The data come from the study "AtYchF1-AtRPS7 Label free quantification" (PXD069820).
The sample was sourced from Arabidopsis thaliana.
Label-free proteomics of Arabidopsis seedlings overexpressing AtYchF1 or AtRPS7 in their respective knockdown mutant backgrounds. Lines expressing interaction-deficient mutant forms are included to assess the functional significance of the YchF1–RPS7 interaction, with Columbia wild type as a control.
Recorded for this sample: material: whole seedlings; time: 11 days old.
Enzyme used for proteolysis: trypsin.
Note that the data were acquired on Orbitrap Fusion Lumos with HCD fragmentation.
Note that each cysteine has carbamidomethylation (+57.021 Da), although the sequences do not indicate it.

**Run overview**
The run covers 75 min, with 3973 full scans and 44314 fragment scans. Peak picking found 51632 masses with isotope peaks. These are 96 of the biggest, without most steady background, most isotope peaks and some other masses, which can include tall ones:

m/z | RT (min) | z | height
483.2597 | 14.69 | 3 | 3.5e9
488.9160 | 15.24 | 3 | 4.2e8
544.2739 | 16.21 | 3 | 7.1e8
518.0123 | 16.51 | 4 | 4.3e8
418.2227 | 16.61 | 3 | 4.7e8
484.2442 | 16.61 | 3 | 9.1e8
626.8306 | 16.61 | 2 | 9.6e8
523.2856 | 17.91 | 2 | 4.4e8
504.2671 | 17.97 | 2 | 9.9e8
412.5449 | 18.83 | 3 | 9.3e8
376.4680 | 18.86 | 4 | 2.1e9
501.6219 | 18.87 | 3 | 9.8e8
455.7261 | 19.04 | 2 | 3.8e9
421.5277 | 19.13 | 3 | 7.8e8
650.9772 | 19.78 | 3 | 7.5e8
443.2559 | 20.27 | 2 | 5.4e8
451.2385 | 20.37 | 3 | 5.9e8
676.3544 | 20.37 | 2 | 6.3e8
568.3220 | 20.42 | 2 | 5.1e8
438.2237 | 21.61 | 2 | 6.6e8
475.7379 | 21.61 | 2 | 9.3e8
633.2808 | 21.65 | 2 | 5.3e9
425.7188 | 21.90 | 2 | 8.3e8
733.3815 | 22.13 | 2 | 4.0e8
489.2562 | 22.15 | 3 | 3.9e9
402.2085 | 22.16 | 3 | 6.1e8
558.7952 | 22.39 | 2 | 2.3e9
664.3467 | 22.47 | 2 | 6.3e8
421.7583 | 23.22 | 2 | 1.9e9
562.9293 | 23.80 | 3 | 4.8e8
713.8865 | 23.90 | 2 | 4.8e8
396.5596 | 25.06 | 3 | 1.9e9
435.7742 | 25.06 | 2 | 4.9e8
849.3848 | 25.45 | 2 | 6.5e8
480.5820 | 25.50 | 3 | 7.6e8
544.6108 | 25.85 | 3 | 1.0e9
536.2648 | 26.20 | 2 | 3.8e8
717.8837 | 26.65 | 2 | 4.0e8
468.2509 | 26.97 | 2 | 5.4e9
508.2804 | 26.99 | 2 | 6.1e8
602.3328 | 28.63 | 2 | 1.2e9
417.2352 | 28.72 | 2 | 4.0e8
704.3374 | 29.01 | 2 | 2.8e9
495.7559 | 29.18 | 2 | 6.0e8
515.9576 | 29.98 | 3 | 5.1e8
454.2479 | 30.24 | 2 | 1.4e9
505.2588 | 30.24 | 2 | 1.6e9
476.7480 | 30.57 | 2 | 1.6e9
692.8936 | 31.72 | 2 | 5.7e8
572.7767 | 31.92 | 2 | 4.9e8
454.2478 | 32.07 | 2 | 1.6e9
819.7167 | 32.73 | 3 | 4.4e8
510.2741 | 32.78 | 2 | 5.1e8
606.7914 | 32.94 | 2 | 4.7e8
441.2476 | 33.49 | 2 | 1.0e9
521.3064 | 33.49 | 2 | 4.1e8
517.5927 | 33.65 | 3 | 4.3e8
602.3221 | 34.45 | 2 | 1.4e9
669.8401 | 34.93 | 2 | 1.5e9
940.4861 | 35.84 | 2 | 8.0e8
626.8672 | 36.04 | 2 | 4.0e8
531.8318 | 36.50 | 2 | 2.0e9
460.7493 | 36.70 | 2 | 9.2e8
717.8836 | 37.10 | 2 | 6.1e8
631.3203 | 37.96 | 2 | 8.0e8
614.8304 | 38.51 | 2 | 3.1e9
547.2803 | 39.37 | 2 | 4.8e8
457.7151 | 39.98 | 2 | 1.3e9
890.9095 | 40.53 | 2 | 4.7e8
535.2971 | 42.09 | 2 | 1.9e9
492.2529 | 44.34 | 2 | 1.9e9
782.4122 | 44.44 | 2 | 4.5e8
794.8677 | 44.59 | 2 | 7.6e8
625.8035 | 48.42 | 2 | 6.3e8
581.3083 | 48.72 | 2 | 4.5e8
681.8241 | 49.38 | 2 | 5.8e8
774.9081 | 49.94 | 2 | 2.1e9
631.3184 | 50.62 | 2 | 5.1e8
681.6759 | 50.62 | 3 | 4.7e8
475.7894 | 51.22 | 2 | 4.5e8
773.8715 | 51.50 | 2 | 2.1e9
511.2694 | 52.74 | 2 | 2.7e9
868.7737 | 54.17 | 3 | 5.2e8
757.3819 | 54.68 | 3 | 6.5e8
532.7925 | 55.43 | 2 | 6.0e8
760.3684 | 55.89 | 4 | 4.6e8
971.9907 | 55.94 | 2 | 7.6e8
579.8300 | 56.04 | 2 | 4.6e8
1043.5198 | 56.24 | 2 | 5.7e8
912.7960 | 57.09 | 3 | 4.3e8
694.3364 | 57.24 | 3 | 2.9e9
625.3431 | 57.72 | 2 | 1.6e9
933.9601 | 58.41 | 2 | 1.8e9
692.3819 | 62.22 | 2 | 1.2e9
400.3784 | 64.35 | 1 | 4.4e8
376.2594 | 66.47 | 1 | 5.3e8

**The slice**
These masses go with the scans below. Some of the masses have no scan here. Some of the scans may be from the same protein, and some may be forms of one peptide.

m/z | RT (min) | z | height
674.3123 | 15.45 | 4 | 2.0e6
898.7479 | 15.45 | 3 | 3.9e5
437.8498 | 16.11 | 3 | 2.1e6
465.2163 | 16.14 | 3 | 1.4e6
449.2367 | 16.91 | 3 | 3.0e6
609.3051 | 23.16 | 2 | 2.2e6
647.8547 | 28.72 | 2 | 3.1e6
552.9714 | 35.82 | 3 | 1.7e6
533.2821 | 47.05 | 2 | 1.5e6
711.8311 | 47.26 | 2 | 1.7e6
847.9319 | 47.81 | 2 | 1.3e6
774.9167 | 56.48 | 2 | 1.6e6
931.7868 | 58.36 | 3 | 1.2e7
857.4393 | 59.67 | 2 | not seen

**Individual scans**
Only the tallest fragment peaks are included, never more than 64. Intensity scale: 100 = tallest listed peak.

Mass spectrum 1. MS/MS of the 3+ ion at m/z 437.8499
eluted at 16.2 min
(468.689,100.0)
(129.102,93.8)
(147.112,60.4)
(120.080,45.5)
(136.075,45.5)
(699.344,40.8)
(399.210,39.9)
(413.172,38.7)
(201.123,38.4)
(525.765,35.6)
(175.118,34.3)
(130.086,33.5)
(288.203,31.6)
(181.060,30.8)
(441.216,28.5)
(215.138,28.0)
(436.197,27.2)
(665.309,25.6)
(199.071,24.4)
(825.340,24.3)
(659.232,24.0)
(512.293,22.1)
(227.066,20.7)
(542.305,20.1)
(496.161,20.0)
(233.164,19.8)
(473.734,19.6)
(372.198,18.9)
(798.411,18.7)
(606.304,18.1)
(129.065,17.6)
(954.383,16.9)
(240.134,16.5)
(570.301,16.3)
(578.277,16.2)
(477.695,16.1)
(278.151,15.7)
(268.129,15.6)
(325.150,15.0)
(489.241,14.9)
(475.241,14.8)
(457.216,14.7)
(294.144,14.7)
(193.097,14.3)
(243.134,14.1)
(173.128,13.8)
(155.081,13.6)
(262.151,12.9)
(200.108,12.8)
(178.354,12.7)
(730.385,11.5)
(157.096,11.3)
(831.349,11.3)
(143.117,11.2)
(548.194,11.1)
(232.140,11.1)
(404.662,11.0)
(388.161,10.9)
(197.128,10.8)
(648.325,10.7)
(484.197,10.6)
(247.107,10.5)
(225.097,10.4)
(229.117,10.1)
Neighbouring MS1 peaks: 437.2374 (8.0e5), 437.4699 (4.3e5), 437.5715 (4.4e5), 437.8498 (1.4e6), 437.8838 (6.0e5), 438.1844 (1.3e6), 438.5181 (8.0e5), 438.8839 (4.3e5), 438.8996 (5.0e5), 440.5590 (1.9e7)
Fragment ions:
- 147.112: y1
- 278.151: y2
- 441.216: y3
- 578.277: y4
- 665.309: y5
- 825.340: y6
- 413.172: y6++
- 954.383: y7
- 477.695: y7++
- 129.102: y1-H2O
- 130.086: y1-NH3
- 404.662: y6-NH3++
- 468.689: y7-H2O++
- 227.066: b2-H2O
- 388.161: internal SHY
- 548.194: internal CSHY
- 136.075: Imm-Y
Proposed sequence: EDLECSHYMK, probability 99%
Source protein: Methionine aminopeptidase 2B (MAP2B, Q56Y85) (or a close relative)

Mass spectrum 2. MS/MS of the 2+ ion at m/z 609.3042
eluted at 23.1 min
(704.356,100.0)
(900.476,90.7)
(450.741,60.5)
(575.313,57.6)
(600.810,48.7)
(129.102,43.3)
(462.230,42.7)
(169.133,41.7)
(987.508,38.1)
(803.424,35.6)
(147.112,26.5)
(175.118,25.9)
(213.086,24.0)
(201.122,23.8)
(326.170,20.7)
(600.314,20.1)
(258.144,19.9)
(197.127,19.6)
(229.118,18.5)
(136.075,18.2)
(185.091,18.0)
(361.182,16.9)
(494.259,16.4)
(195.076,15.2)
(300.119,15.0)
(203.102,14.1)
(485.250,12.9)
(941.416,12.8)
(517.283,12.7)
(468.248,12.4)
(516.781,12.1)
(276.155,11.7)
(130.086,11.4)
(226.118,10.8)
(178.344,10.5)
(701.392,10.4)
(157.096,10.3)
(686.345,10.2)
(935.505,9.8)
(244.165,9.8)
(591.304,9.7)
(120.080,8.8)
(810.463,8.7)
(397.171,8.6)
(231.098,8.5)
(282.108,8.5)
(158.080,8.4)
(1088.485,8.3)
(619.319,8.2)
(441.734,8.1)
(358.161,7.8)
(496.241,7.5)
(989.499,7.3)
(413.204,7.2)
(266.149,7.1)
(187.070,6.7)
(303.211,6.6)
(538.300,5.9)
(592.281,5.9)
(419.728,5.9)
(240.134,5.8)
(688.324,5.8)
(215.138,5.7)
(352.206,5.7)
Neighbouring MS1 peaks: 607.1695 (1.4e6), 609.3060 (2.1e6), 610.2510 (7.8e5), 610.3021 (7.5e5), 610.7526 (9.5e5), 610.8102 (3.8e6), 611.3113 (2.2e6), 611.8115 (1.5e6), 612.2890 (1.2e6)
Fragment ions:
- 175.118: y1
- 361.182: y3
- 462.230: y4
- 575.313: y5
- 704.356: y6
- 803.424: y7
- 900.476: y8
- 450.741: y8++
- 987.508: y9
- 494.259: y9++
- 231.098: b2
- 686.345: y6-H2O
- 441.734: y8-H2O++
- 485.250: y9-H2O++
- 213.086: b2-H2O
- 300.119: b3-H2O
- 397.171: b4-H2O
- 496.241: b5-H2O
- 203.102: a2
- 157.096: internal SP-CO
- 169.133: internal PV-CO
- 185.091: internal SP
- 187.070: internal GE
- 197.127: internal PV
- 201.122: internal VE-CO
- 215.138: internal LT
- 229.118: internal VE
- 326.170: internal PVE
- 413.204: internal SPVE
Proposed sequence: ETSPVELTGER, probability 99%
Source protein: Protein EARLY-RESPONSIVE TO DEHYDRATION 7, chloroplastic (ERD7, O48832)

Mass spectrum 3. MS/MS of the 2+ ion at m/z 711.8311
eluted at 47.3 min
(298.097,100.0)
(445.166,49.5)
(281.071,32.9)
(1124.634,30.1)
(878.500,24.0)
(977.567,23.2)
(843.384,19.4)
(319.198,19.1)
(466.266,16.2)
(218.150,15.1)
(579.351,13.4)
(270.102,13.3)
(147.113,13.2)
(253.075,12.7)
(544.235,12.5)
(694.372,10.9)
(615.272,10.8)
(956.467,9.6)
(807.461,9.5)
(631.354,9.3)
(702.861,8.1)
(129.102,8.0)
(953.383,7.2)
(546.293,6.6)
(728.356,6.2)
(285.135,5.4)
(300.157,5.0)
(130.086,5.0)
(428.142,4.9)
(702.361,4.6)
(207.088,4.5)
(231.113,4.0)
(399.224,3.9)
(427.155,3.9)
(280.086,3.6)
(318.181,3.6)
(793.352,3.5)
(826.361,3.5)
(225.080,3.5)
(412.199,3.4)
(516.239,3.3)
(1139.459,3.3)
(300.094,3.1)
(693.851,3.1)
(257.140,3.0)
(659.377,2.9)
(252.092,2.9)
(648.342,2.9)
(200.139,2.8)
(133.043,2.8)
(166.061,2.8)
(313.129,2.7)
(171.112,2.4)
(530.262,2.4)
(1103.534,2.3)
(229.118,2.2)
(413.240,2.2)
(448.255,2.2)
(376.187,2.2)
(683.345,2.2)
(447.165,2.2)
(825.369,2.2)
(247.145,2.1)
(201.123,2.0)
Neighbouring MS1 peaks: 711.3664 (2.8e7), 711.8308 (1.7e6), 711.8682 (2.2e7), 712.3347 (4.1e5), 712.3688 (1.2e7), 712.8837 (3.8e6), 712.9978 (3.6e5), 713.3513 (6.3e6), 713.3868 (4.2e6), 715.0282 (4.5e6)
Fragment ions:
- 793.352: y7
- 953.383: y8
- 1139.459: y9
- 171.112: b2
- 133.043: Imm-C(cam)
Proposed sequence: GILWCGDVTMDR, probability 90%
Source protein: Protein EARLY-RESPONSIVE TO DEHYDRATION 7, chloroplastic (ERD7, O48832)
Likely interfering peptide: CHFVAIDIFTAK (2+), giving y1 147.113, y2 218.150, b2 298.097, y3 319.198, b3 445.166, y4 466.266, b4 544.235, y5 579.351, b5 615.272, y6 694.372, b6 728.356, y7 807.461, b7 843.384, y8 878.500, b8 956.467, y9 977.567, b9 1103.534, y10 1124.634

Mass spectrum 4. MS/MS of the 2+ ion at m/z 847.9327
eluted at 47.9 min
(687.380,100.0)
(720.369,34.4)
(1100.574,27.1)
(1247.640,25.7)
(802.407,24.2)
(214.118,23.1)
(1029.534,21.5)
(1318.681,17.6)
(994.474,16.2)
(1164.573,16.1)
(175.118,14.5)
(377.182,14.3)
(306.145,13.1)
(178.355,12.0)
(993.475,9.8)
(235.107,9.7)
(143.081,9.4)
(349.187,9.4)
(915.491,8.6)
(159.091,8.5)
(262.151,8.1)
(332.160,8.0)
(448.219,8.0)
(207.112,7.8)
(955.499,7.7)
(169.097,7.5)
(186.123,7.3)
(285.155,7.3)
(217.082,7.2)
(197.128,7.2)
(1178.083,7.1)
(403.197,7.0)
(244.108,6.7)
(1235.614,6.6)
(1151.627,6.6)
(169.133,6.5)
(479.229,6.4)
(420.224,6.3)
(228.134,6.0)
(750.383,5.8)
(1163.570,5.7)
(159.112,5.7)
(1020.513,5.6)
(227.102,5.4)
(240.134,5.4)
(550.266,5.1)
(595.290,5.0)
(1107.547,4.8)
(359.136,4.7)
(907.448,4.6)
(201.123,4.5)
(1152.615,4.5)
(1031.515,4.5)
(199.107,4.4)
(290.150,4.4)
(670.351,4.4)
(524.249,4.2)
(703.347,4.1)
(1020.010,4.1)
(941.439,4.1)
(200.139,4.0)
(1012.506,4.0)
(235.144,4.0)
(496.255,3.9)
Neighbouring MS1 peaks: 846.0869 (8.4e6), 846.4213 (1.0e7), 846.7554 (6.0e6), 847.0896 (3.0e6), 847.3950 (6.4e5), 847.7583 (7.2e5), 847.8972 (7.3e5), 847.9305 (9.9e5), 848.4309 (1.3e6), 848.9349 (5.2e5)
Fragment ions:
- 175.118: y1
- 262.151: y2
- 687.380: y6
- 802.407: y7
- 915.491: y8
- 1029.534: y9
- 1100.574: y10
- 1247.640: y11
- 1318.681: y12
- 143.081: b2
- 214.118: b3
- 377.182: b4
- 448.219: b5
- 595.290: b6
- 670.351: y6-NH3
- 1012.506: y9-NH3
- 186.123: a3
- 349.187: a4
- 420.224: a5
- 199.107: internal PT
- 200.139: internal NI-CO
- 201.123: internal IS
- 207.112: internal AY-CO
- 228.134: internal NI
- 235.107: internal AY
- 290.150: internal AFA
- 306.145: internal AAY
Proposed sequence: AAAYAFANIDPTNISR, probability 99%
Source protein: AmmeMemoRadiSam system protein B (At2g25280, Q9SIR5)

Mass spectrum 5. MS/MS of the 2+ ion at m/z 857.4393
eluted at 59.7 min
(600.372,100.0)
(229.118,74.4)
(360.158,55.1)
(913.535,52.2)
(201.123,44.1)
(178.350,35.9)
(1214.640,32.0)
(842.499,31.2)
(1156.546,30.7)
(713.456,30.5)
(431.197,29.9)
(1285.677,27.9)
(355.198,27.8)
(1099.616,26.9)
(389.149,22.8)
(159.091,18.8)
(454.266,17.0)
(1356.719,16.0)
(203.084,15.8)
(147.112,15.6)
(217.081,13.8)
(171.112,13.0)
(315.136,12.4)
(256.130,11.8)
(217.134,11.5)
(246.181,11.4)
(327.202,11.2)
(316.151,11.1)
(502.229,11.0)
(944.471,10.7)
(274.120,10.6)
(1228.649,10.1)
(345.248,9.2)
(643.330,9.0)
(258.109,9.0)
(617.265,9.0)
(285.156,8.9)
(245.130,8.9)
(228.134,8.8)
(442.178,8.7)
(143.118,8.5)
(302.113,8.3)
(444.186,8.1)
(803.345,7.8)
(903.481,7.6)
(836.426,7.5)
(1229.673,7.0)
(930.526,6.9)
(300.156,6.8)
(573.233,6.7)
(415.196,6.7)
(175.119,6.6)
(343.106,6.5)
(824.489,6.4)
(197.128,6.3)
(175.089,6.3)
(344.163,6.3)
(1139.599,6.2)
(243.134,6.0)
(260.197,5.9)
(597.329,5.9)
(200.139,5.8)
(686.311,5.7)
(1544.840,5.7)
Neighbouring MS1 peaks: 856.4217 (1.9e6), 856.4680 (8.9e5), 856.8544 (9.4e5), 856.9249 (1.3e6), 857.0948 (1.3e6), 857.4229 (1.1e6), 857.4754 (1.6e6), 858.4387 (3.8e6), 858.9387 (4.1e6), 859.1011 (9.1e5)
Fragment ions: none made
Proposed sequence: unknown
A peptide near this m/z would explain some peaks: DLMAADWAELPSAVVK (2+), giving y1 147.112, b2 229.118, y2 246.181, y3 345.248, b3 360.158, b4 431.197, b5 502.229, y6 600.372, y7 713.456, y8 842.499, y9 913.535, y10 1099.616, y11 1214.640, y12 1285.677, y13 1356.719

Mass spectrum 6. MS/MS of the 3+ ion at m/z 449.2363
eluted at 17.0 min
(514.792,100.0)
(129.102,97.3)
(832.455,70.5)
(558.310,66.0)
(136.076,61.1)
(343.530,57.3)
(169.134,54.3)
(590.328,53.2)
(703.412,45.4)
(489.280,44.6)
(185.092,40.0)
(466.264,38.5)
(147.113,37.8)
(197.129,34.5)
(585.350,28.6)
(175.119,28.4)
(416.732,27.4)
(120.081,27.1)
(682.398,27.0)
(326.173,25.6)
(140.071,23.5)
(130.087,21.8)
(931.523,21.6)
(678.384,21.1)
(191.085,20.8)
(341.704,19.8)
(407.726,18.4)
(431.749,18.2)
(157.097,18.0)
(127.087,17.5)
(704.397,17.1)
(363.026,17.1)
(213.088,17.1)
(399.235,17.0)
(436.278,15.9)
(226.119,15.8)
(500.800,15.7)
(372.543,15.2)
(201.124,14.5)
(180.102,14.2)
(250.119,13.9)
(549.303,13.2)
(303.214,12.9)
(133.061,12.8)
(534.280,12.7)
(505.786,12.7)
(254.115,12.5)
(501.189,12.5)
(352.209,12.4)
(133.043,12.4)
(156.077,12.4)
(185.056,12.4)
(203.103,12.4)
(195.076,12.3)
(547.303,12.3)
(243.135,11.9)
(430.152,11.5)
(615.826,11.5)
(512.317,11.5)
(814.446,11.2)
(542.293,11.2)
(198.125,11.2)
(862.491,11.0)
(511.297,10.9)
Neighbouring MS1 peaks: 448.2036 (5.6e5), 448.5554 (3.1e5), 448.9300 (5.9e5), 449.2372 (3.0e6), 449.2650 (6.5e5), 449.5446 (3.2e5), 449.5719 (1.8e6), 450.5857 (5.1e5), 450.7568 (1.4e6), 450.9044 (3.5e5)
Against scan 2, the neutral mass is about 128.09 Da heavier. Moved by the same mass: scan 2's y1 to 303.214 (y2 here), y3 to 489.280 (y4 here), y4 to 590.328 (y5 here), y5 to 703.412 (y6 here), y6 to 832.455 (y7 here).
Fragment ions:
- 147.113: y1
- 303.214: y2
- 489.280: y4
- 590.328: y5
- 703.412: y6
- 352.209: y6++
- 832.455: y7
- 416.732: y7++
- 931.523: y8
- 466.264: y8++
- 514.792: y9++
- 343.530: y9+++
- 558.310: y10++
- 372.543: y10+++
- 129.102: y1-H2O
- 130.087: y1-NH3
- 814.446: y7-H2O
- 407.726: y7-H2O++
- 505.786: y9-H2O++
- 549.303: y10-H2O++
- 213.088: b2-H2O
- 203.103: a2
- 326.173: internal PVE
Proposed sequence: ETSPVELTGERK, probability 99%
Source protein: Protein EARLY-RESPONSIVE TO DEHYDRATION 7, chloroplastic (ERD7, O48832)

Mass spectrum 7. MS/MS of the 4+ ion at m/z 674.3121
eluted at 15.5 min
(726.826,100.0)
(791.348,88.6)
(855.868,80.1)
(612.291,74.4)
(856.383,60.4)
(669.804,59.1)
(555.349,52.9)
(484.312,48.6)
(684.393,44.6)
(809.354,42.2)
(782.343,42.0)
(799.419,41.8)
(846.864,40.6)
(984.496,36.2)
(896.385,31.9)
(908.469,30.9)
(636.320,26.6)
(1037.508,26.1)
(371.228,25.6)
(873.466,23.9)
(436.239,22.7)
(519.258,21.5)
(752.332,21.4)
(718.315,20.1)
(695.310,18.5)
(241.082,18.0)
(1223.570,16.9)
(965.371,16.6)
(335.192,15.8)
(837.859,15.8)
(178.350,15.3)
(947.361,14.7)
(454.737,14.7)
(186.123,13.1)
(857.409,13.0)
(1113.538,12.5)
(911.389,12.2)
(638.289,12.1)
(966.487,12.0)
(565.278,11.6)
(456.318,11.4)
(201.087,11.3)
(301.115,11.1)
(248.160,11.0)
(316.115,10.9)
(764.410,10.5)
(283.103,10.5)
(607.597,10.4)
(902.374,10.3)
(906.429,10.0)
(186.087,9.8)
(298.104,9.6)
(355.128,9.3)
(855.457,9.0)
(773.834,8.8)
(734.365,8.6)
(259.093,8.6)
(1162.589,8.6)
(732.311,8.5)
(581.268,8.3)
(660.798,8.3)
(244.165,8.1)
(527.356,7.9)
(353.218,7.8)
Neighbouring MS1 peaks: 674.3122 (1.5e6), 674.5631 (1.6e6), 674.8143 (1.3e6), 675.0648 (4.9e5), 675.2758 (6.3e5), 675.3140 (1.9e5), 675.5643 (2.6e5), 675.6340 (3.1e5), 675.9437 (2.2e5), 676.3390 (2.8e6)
Fragment ions:
- 248.160: y2
- 335.192: y3
- 436.239: y4
- 565.278: y5
- 636.320: y6
- 764.410: y7
- 908.469: y9
- 454.737: y9++
- 1037.508: y10
- 519.258: y10++
- 1223.570: y12
- 612.291: y12++
- 669.804: y13++
- 726.826: y14++
- 791.348: y15++
- 855.868: y16++
- 371.228: b3
- 484.312: b4
- 555.349: b5
- 684.393: b6
- 799.419: b7
- 984.496: b9
- 1113.538: b10
- 660.798: y13-H2O++
- 718.315: y14-NH3++
- 782.343: y15-H2O++
- 846.864: y16-H2O++
- 911.389: y17-NH3++
- 353.218: b3-H2O
- 966.487: b9-H2O
- 456.318: a4
- 527.356: a5
- 186.087: internal GQ
- 201.087: internal AE
- 241.082: internal EE-H2O
- 259.093: internal EE
- 298.104: internal AED-H2O
- 301.115: internal DGQ
- 316.115: internal AED
Proposed sequence: KLEIAEDGQEENDGEEGSKAETSTK, probability 99%
Source protein: Methionine aminopeptidase 2B (MAP2B, Q56Y85)
Likely interfering peptide: SGGGGGYSGGGGGGYSGGGGGGYER (3+), giving y5 581.268, y6 638.289, y7 695.310, y8 752.332, y9 809.354, y10 896.385, b14 965.371

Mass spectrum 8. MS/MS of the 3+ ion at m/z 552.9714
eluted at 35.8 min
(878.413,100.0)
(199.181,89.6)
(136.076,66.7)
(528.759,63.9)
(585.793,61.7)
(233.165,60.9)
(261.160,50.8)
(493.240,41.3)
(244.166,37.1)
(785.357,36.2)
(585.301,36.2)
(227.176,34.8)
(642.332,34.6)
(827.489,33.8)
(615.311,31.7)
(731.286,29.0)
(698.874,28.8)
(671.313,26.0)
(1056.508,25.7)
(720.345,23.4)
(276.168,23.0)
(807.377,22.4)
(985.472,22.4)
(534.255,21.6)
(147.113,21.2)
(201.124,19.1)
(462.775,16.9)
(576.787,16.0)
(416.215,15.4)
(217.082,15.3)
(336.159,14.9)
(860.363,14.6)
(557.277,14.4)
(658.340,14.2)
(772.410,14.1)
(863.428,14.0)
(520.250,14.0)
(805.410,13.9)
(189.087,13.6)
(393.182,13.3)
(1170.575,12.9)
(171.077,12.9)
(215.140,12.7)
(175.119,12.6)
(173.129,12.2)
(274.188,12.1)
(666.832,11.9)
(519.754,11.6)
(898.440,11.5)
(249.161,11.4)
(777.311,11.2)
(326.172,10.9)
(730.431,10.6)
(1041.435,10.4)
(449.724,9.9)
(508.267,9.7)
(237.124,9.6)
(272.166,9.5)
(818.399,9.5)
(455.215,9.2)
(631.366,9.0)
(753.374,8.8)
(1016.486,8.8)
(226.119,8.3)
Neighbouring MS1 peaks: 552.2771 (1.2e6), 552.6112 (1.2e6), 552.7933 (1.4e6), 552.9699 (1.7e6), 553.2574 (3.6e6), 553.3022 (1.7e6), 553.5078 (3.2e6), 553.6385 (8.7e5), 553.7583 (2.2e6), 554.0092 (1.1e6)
Fragment ions:
- 147.113: y1
- 244.166: y2
- 1016.486: y8
- 557.277: y9++
- 1170.575: y10
- 585.793: y10++
- 642.332: y11++
- 698.874: y12++
- 772.410: y13++
- 261.160: b2
- 576.787: y10-H2O++
- 233.165: a2
- 136.076: Imm-Y
Proposed sequence: IFLLGPSHHFYTPK, probability 99%
Source protein: AmmeMemoRadiSam system protein B (At2g25280, Q9SIR5)
Likely interfering peptide: TDDDKMATYLASLNHEETR (4+), giving y1 175.119, b2 217.082, y2 276.168, y4 534.255, y5 671.313, b7 777.311, y6 785.357, y7 898.440, y8 985.472, y9 1056.508

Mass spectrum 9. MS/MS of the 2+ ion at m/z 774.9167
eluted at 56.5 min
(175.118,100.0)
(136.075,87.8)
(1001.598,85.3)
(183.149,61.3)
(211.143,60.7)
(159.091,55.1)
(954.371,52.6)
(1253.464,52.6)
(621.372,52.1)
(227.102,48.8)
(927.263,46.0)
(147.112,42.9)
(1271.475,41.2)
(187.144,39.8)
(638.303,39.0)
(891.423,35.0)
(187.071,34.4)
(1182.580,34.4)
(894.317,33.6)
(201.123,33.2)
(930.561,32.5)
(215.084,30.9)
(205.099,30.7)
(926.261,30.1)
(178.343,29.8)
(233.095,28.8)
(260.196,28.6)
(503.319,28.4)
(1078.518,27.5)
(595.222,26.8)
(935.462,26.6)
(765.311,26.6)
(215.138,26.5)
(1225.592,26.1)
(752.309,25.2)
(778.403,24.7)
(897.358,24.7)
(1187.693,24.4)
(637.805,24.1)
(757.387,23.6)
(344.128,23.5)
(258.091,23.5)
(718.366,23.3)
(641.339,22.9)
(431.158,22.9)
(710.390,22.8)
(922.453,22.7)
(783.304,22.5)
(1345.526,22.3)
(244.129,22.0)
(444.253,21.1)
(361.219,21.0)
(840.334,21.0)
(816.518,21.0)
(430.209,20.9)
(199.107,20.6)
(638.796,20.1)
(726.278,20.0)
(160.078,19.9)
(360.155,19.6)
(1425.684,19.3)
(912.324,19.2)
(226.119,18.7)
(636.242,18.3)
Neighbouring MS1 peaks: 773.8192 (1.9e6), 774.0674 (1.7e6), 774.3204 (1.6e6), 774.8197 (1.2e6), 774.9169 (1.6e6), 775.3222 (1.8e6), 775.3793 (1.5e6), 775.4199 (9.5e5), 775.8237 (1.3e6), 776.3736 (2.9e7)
Fragment ions:
- 147.112: y1
- 260.196: y2
- 503.319: y5
- 816.518: y8
- 930.561: y9
- 1001.598: y10
- 1187.693: y12
- 233.095: b2
- 215.084: b2-H2O
- 344.128: b3-H2O
- 431.158: b4-H2O
- 205.099: a2
Proposed sequence: MTESVANSILSGVLK, probability 99%
Source protein: Protein EARLY-RESPONSIVE TO DEHYDRATION 7, chloroplastic (ERD7, O48832)

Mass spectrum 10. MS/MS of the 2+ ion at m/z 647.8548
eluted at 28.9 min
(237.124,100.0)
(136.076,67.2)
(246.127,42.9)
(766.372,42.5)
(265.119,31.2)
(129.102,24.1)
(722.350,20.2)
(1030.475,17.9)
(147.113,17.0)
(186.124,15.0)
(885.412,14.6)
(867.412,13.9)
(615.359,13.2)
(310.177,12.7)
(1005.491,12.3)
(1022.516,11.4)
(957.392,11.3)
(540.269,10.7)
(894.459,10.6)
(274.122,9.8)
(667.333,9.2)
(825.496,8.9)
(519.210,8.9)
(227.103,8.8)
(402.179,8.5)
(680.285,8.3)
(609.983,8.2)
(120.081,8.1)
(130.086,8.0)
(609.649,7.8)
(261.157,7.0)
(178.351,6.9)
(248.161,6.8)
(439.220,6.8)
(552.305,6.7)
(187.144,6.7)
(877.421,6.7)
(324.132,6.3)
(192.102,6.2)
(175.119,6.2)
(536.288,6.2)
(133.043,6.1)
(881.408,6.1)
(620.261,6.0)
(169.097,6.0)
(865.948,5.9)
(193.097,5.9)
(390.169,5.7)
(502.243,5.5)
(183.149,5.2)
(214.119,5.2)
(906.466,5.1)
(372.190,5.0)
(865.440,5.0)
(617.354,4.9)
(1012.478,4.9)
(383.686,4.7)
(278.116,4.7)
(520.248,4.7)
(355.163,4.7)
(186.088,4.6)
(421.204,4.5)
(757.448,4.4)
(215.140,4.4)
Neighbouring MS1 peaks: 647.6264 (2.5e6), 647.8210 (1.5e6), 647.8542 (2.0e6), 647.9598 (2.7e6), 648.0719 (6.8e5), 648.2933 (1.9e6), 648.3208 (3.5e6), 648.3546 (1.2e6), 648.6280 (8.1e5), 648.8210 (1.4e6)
Fragment ions:
- 147.113: y1
- 617.354: y5
- 186.088: b2
- 906.466: b8
- 129.102: y1-H2O
- 130.086: y1-NH3
- 825.496: y7-H2O
Proposed sequence: GQEHLLVELEK, probability 90%
Source protein: Protein EARLY-RESPONSIVE TO DEHYDRATION 7, chloroplastic (ERD7, O48832)
Likely interfering peptide: CLQQVDIEYK (2+), giving b2 274.122, y2 310.177, b3 402.179, y3 439.220, y4 552.305, y5 667.333, y7 894.459, y8 1022.516

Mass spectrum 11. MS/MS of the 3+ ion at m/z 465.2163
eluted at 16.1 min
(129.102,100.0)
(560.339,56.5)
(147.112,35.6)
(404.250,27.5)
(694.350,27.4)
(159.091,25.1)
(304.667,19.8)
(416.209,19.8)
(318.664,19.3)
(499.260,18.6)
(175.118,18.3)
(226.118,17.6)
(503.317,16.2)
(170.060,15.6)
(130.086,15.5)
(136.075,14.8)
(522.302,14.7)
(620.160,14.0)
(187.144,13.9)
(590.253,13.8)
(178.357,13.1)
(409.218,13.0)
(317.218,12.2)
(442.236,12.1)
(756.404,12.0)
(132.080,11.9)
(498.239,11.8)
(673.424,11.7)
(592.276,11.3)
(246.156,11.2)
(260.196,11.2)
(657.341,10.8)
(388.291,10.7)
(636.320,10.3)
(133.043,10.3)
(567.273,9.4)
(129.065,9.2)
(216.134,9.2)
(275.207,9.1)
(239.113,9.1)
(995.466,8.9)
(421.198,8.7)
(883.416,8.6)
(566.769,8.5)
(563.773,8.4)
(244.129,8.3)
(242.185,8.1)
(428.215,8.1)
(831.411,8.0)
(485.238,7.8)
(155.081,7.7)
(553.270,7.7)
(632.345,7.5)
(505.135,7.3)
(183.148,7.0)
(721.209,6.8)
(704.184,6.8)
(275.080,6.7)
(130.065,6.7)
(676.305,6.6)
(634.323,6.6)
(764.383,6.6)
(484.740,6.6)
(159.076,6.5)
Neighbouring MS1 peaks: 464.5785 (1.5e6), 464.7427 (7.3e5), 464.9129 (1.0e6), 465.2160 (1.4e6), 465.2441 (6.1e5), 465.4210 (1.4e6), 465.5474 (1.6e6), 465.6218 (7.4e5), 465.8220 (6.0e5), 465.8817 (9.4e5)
Fragment ions:
- 147.112: y1
- 275.207: y2
- 388.291: y3
- 503.317: y4
- 560.339: y5
- 673.424: y6
- 275.080: b2
- 505.135: b4
- 620.160: b5
- 721.209: b6
- 129.102: y1-H2O
- 130.086: y1-NH3
- 704.184: b6-NH3
- 133.043: a1
Proposed sequence: CNDDDTIGDLKK, probability 99%
Source protein: Ubiquitin-like protein 5 (UBL5, Q9FGZ9)
Likely interfering peptide: RGLDGHVMEHLK (3+), giving y2 260.196, b5 499.260, b6 636.320, y5 657.341, y6 756.404, b9 995.466

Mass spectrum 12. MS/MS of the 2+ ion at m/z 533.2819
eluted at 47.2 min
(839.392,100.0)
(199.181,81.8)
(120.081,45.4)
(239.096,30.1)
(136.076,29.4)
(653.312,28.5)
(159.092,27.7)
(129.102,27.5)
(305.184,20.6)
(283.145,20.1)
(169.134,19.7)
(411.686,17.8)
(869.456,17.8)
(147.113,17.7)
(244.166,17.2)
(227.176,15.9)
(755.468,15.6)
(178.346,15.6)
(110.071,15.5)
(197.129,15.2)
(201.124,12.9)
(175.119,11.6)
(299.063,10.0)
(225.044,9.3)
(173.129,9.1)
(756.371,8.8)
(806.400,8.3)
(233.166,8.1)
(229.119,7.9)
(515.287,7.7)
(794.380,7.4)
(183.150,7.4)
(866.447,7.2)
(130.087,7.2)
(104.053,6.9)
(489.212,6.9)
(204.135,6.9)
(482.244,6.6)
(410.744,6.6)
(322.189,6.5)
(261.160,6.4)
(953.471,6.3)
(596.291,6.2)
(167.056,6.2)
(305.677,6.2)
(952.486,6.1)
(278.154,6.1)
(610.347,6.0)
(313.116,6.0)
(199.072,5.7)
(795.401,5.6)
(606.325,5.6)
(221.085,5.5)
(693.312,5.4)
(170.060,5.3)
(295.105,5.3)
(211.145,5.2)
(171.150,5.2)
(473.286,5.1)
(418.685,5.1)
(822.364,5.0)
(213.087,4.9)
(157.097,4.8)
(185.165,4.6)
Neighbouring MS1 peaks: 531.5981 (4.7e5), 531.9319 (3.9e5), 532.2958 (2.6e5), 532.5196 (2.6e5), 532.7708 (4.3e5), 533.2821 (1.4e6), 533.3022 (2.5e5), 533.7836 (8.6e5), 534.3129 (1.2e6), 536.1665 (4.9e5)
Fragment ions:
- 147.113: y1
- 278.154: y2
- 482.244: y4
- 596.291: y5
- 653.312: y6
- 839.392: y7
- 952.486: y8
- 227.176: b2
- 129.102: y1-H2O
- 130.087: y1-NH3
- 822.364: y7-NH3
- 411.686: y7-NH3++
- 199.181: a2
- 104.053: Imm-M
- 120.081: Imm-F
- 159.092: Imm-W
Proposed sequence: LIWGNGFMK, probability 99%
Source protein: Protein EARLY-RESPONSIVE TO DEHYDRATION 7, chloroplastic (ERD7, O48832)

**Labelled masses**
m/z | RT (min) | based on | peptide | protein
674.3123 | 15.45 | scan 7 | KLEIAEDGQEENDGEEGSKAETSTK | MAP2B
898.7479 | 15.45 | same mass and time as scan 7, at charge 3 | KLEIAEDGQEENDGEEGSKAETSTK | MAP2B
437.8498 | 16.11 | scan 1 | EDLECSHYMK | MAP2B (or a close relative)
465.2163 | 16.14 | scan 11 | CNDDDTIGDLKK | UBL5
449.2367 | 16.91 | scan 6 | ETSPVELTGERK | ERD7
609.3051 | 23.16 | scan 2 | ETSPVELTGER | ERD7
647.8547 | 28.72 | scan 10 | GQEHLLVELEK | ERD7
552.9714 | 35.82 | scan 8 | IFLLGPSHHFYTPK | AmmeMemoRadiSam system protein B (Q9SIR5)
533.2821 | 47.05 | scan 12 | LIWGNGFMK | ERD7
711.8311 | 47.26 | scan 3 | GILWCGDVTMDR | ERD7
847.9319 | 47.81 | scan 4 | AAAYAFANIDPTNISR | AmmeMemoRadiSam system protein B (Q9SIR5)
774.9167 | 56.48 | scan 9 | MTESVANSILSGVLK | ERD7
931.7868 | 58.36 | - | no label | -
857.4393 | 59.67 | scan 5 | no label | -

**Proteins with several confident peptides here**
- Scans 1 and 7: 2 peptides of Methionine aminopeptidase 2B (MAP2B, Q56Y85). These scans cover residues 37-61 and 337-346 of its 439 residues. 1 of the peptides could also come from a close relative.
- Scans 2, 3, 6, 9, 10 and 12: 6 peptides of Protein EARLY-RESPONSIVE TO DEHYDRATION 7, chloroplastic (ERD7, O48832). These scans cover residues 176-186, 218-229, 268-288 and 317-331 of its 452 residues.
- Scans 4 and 8: 2 peptides of AmmeMemoRadiSam system protein B (At2g25280, Q9SIR5). These scans cover residues 56-85 of its 291 residues.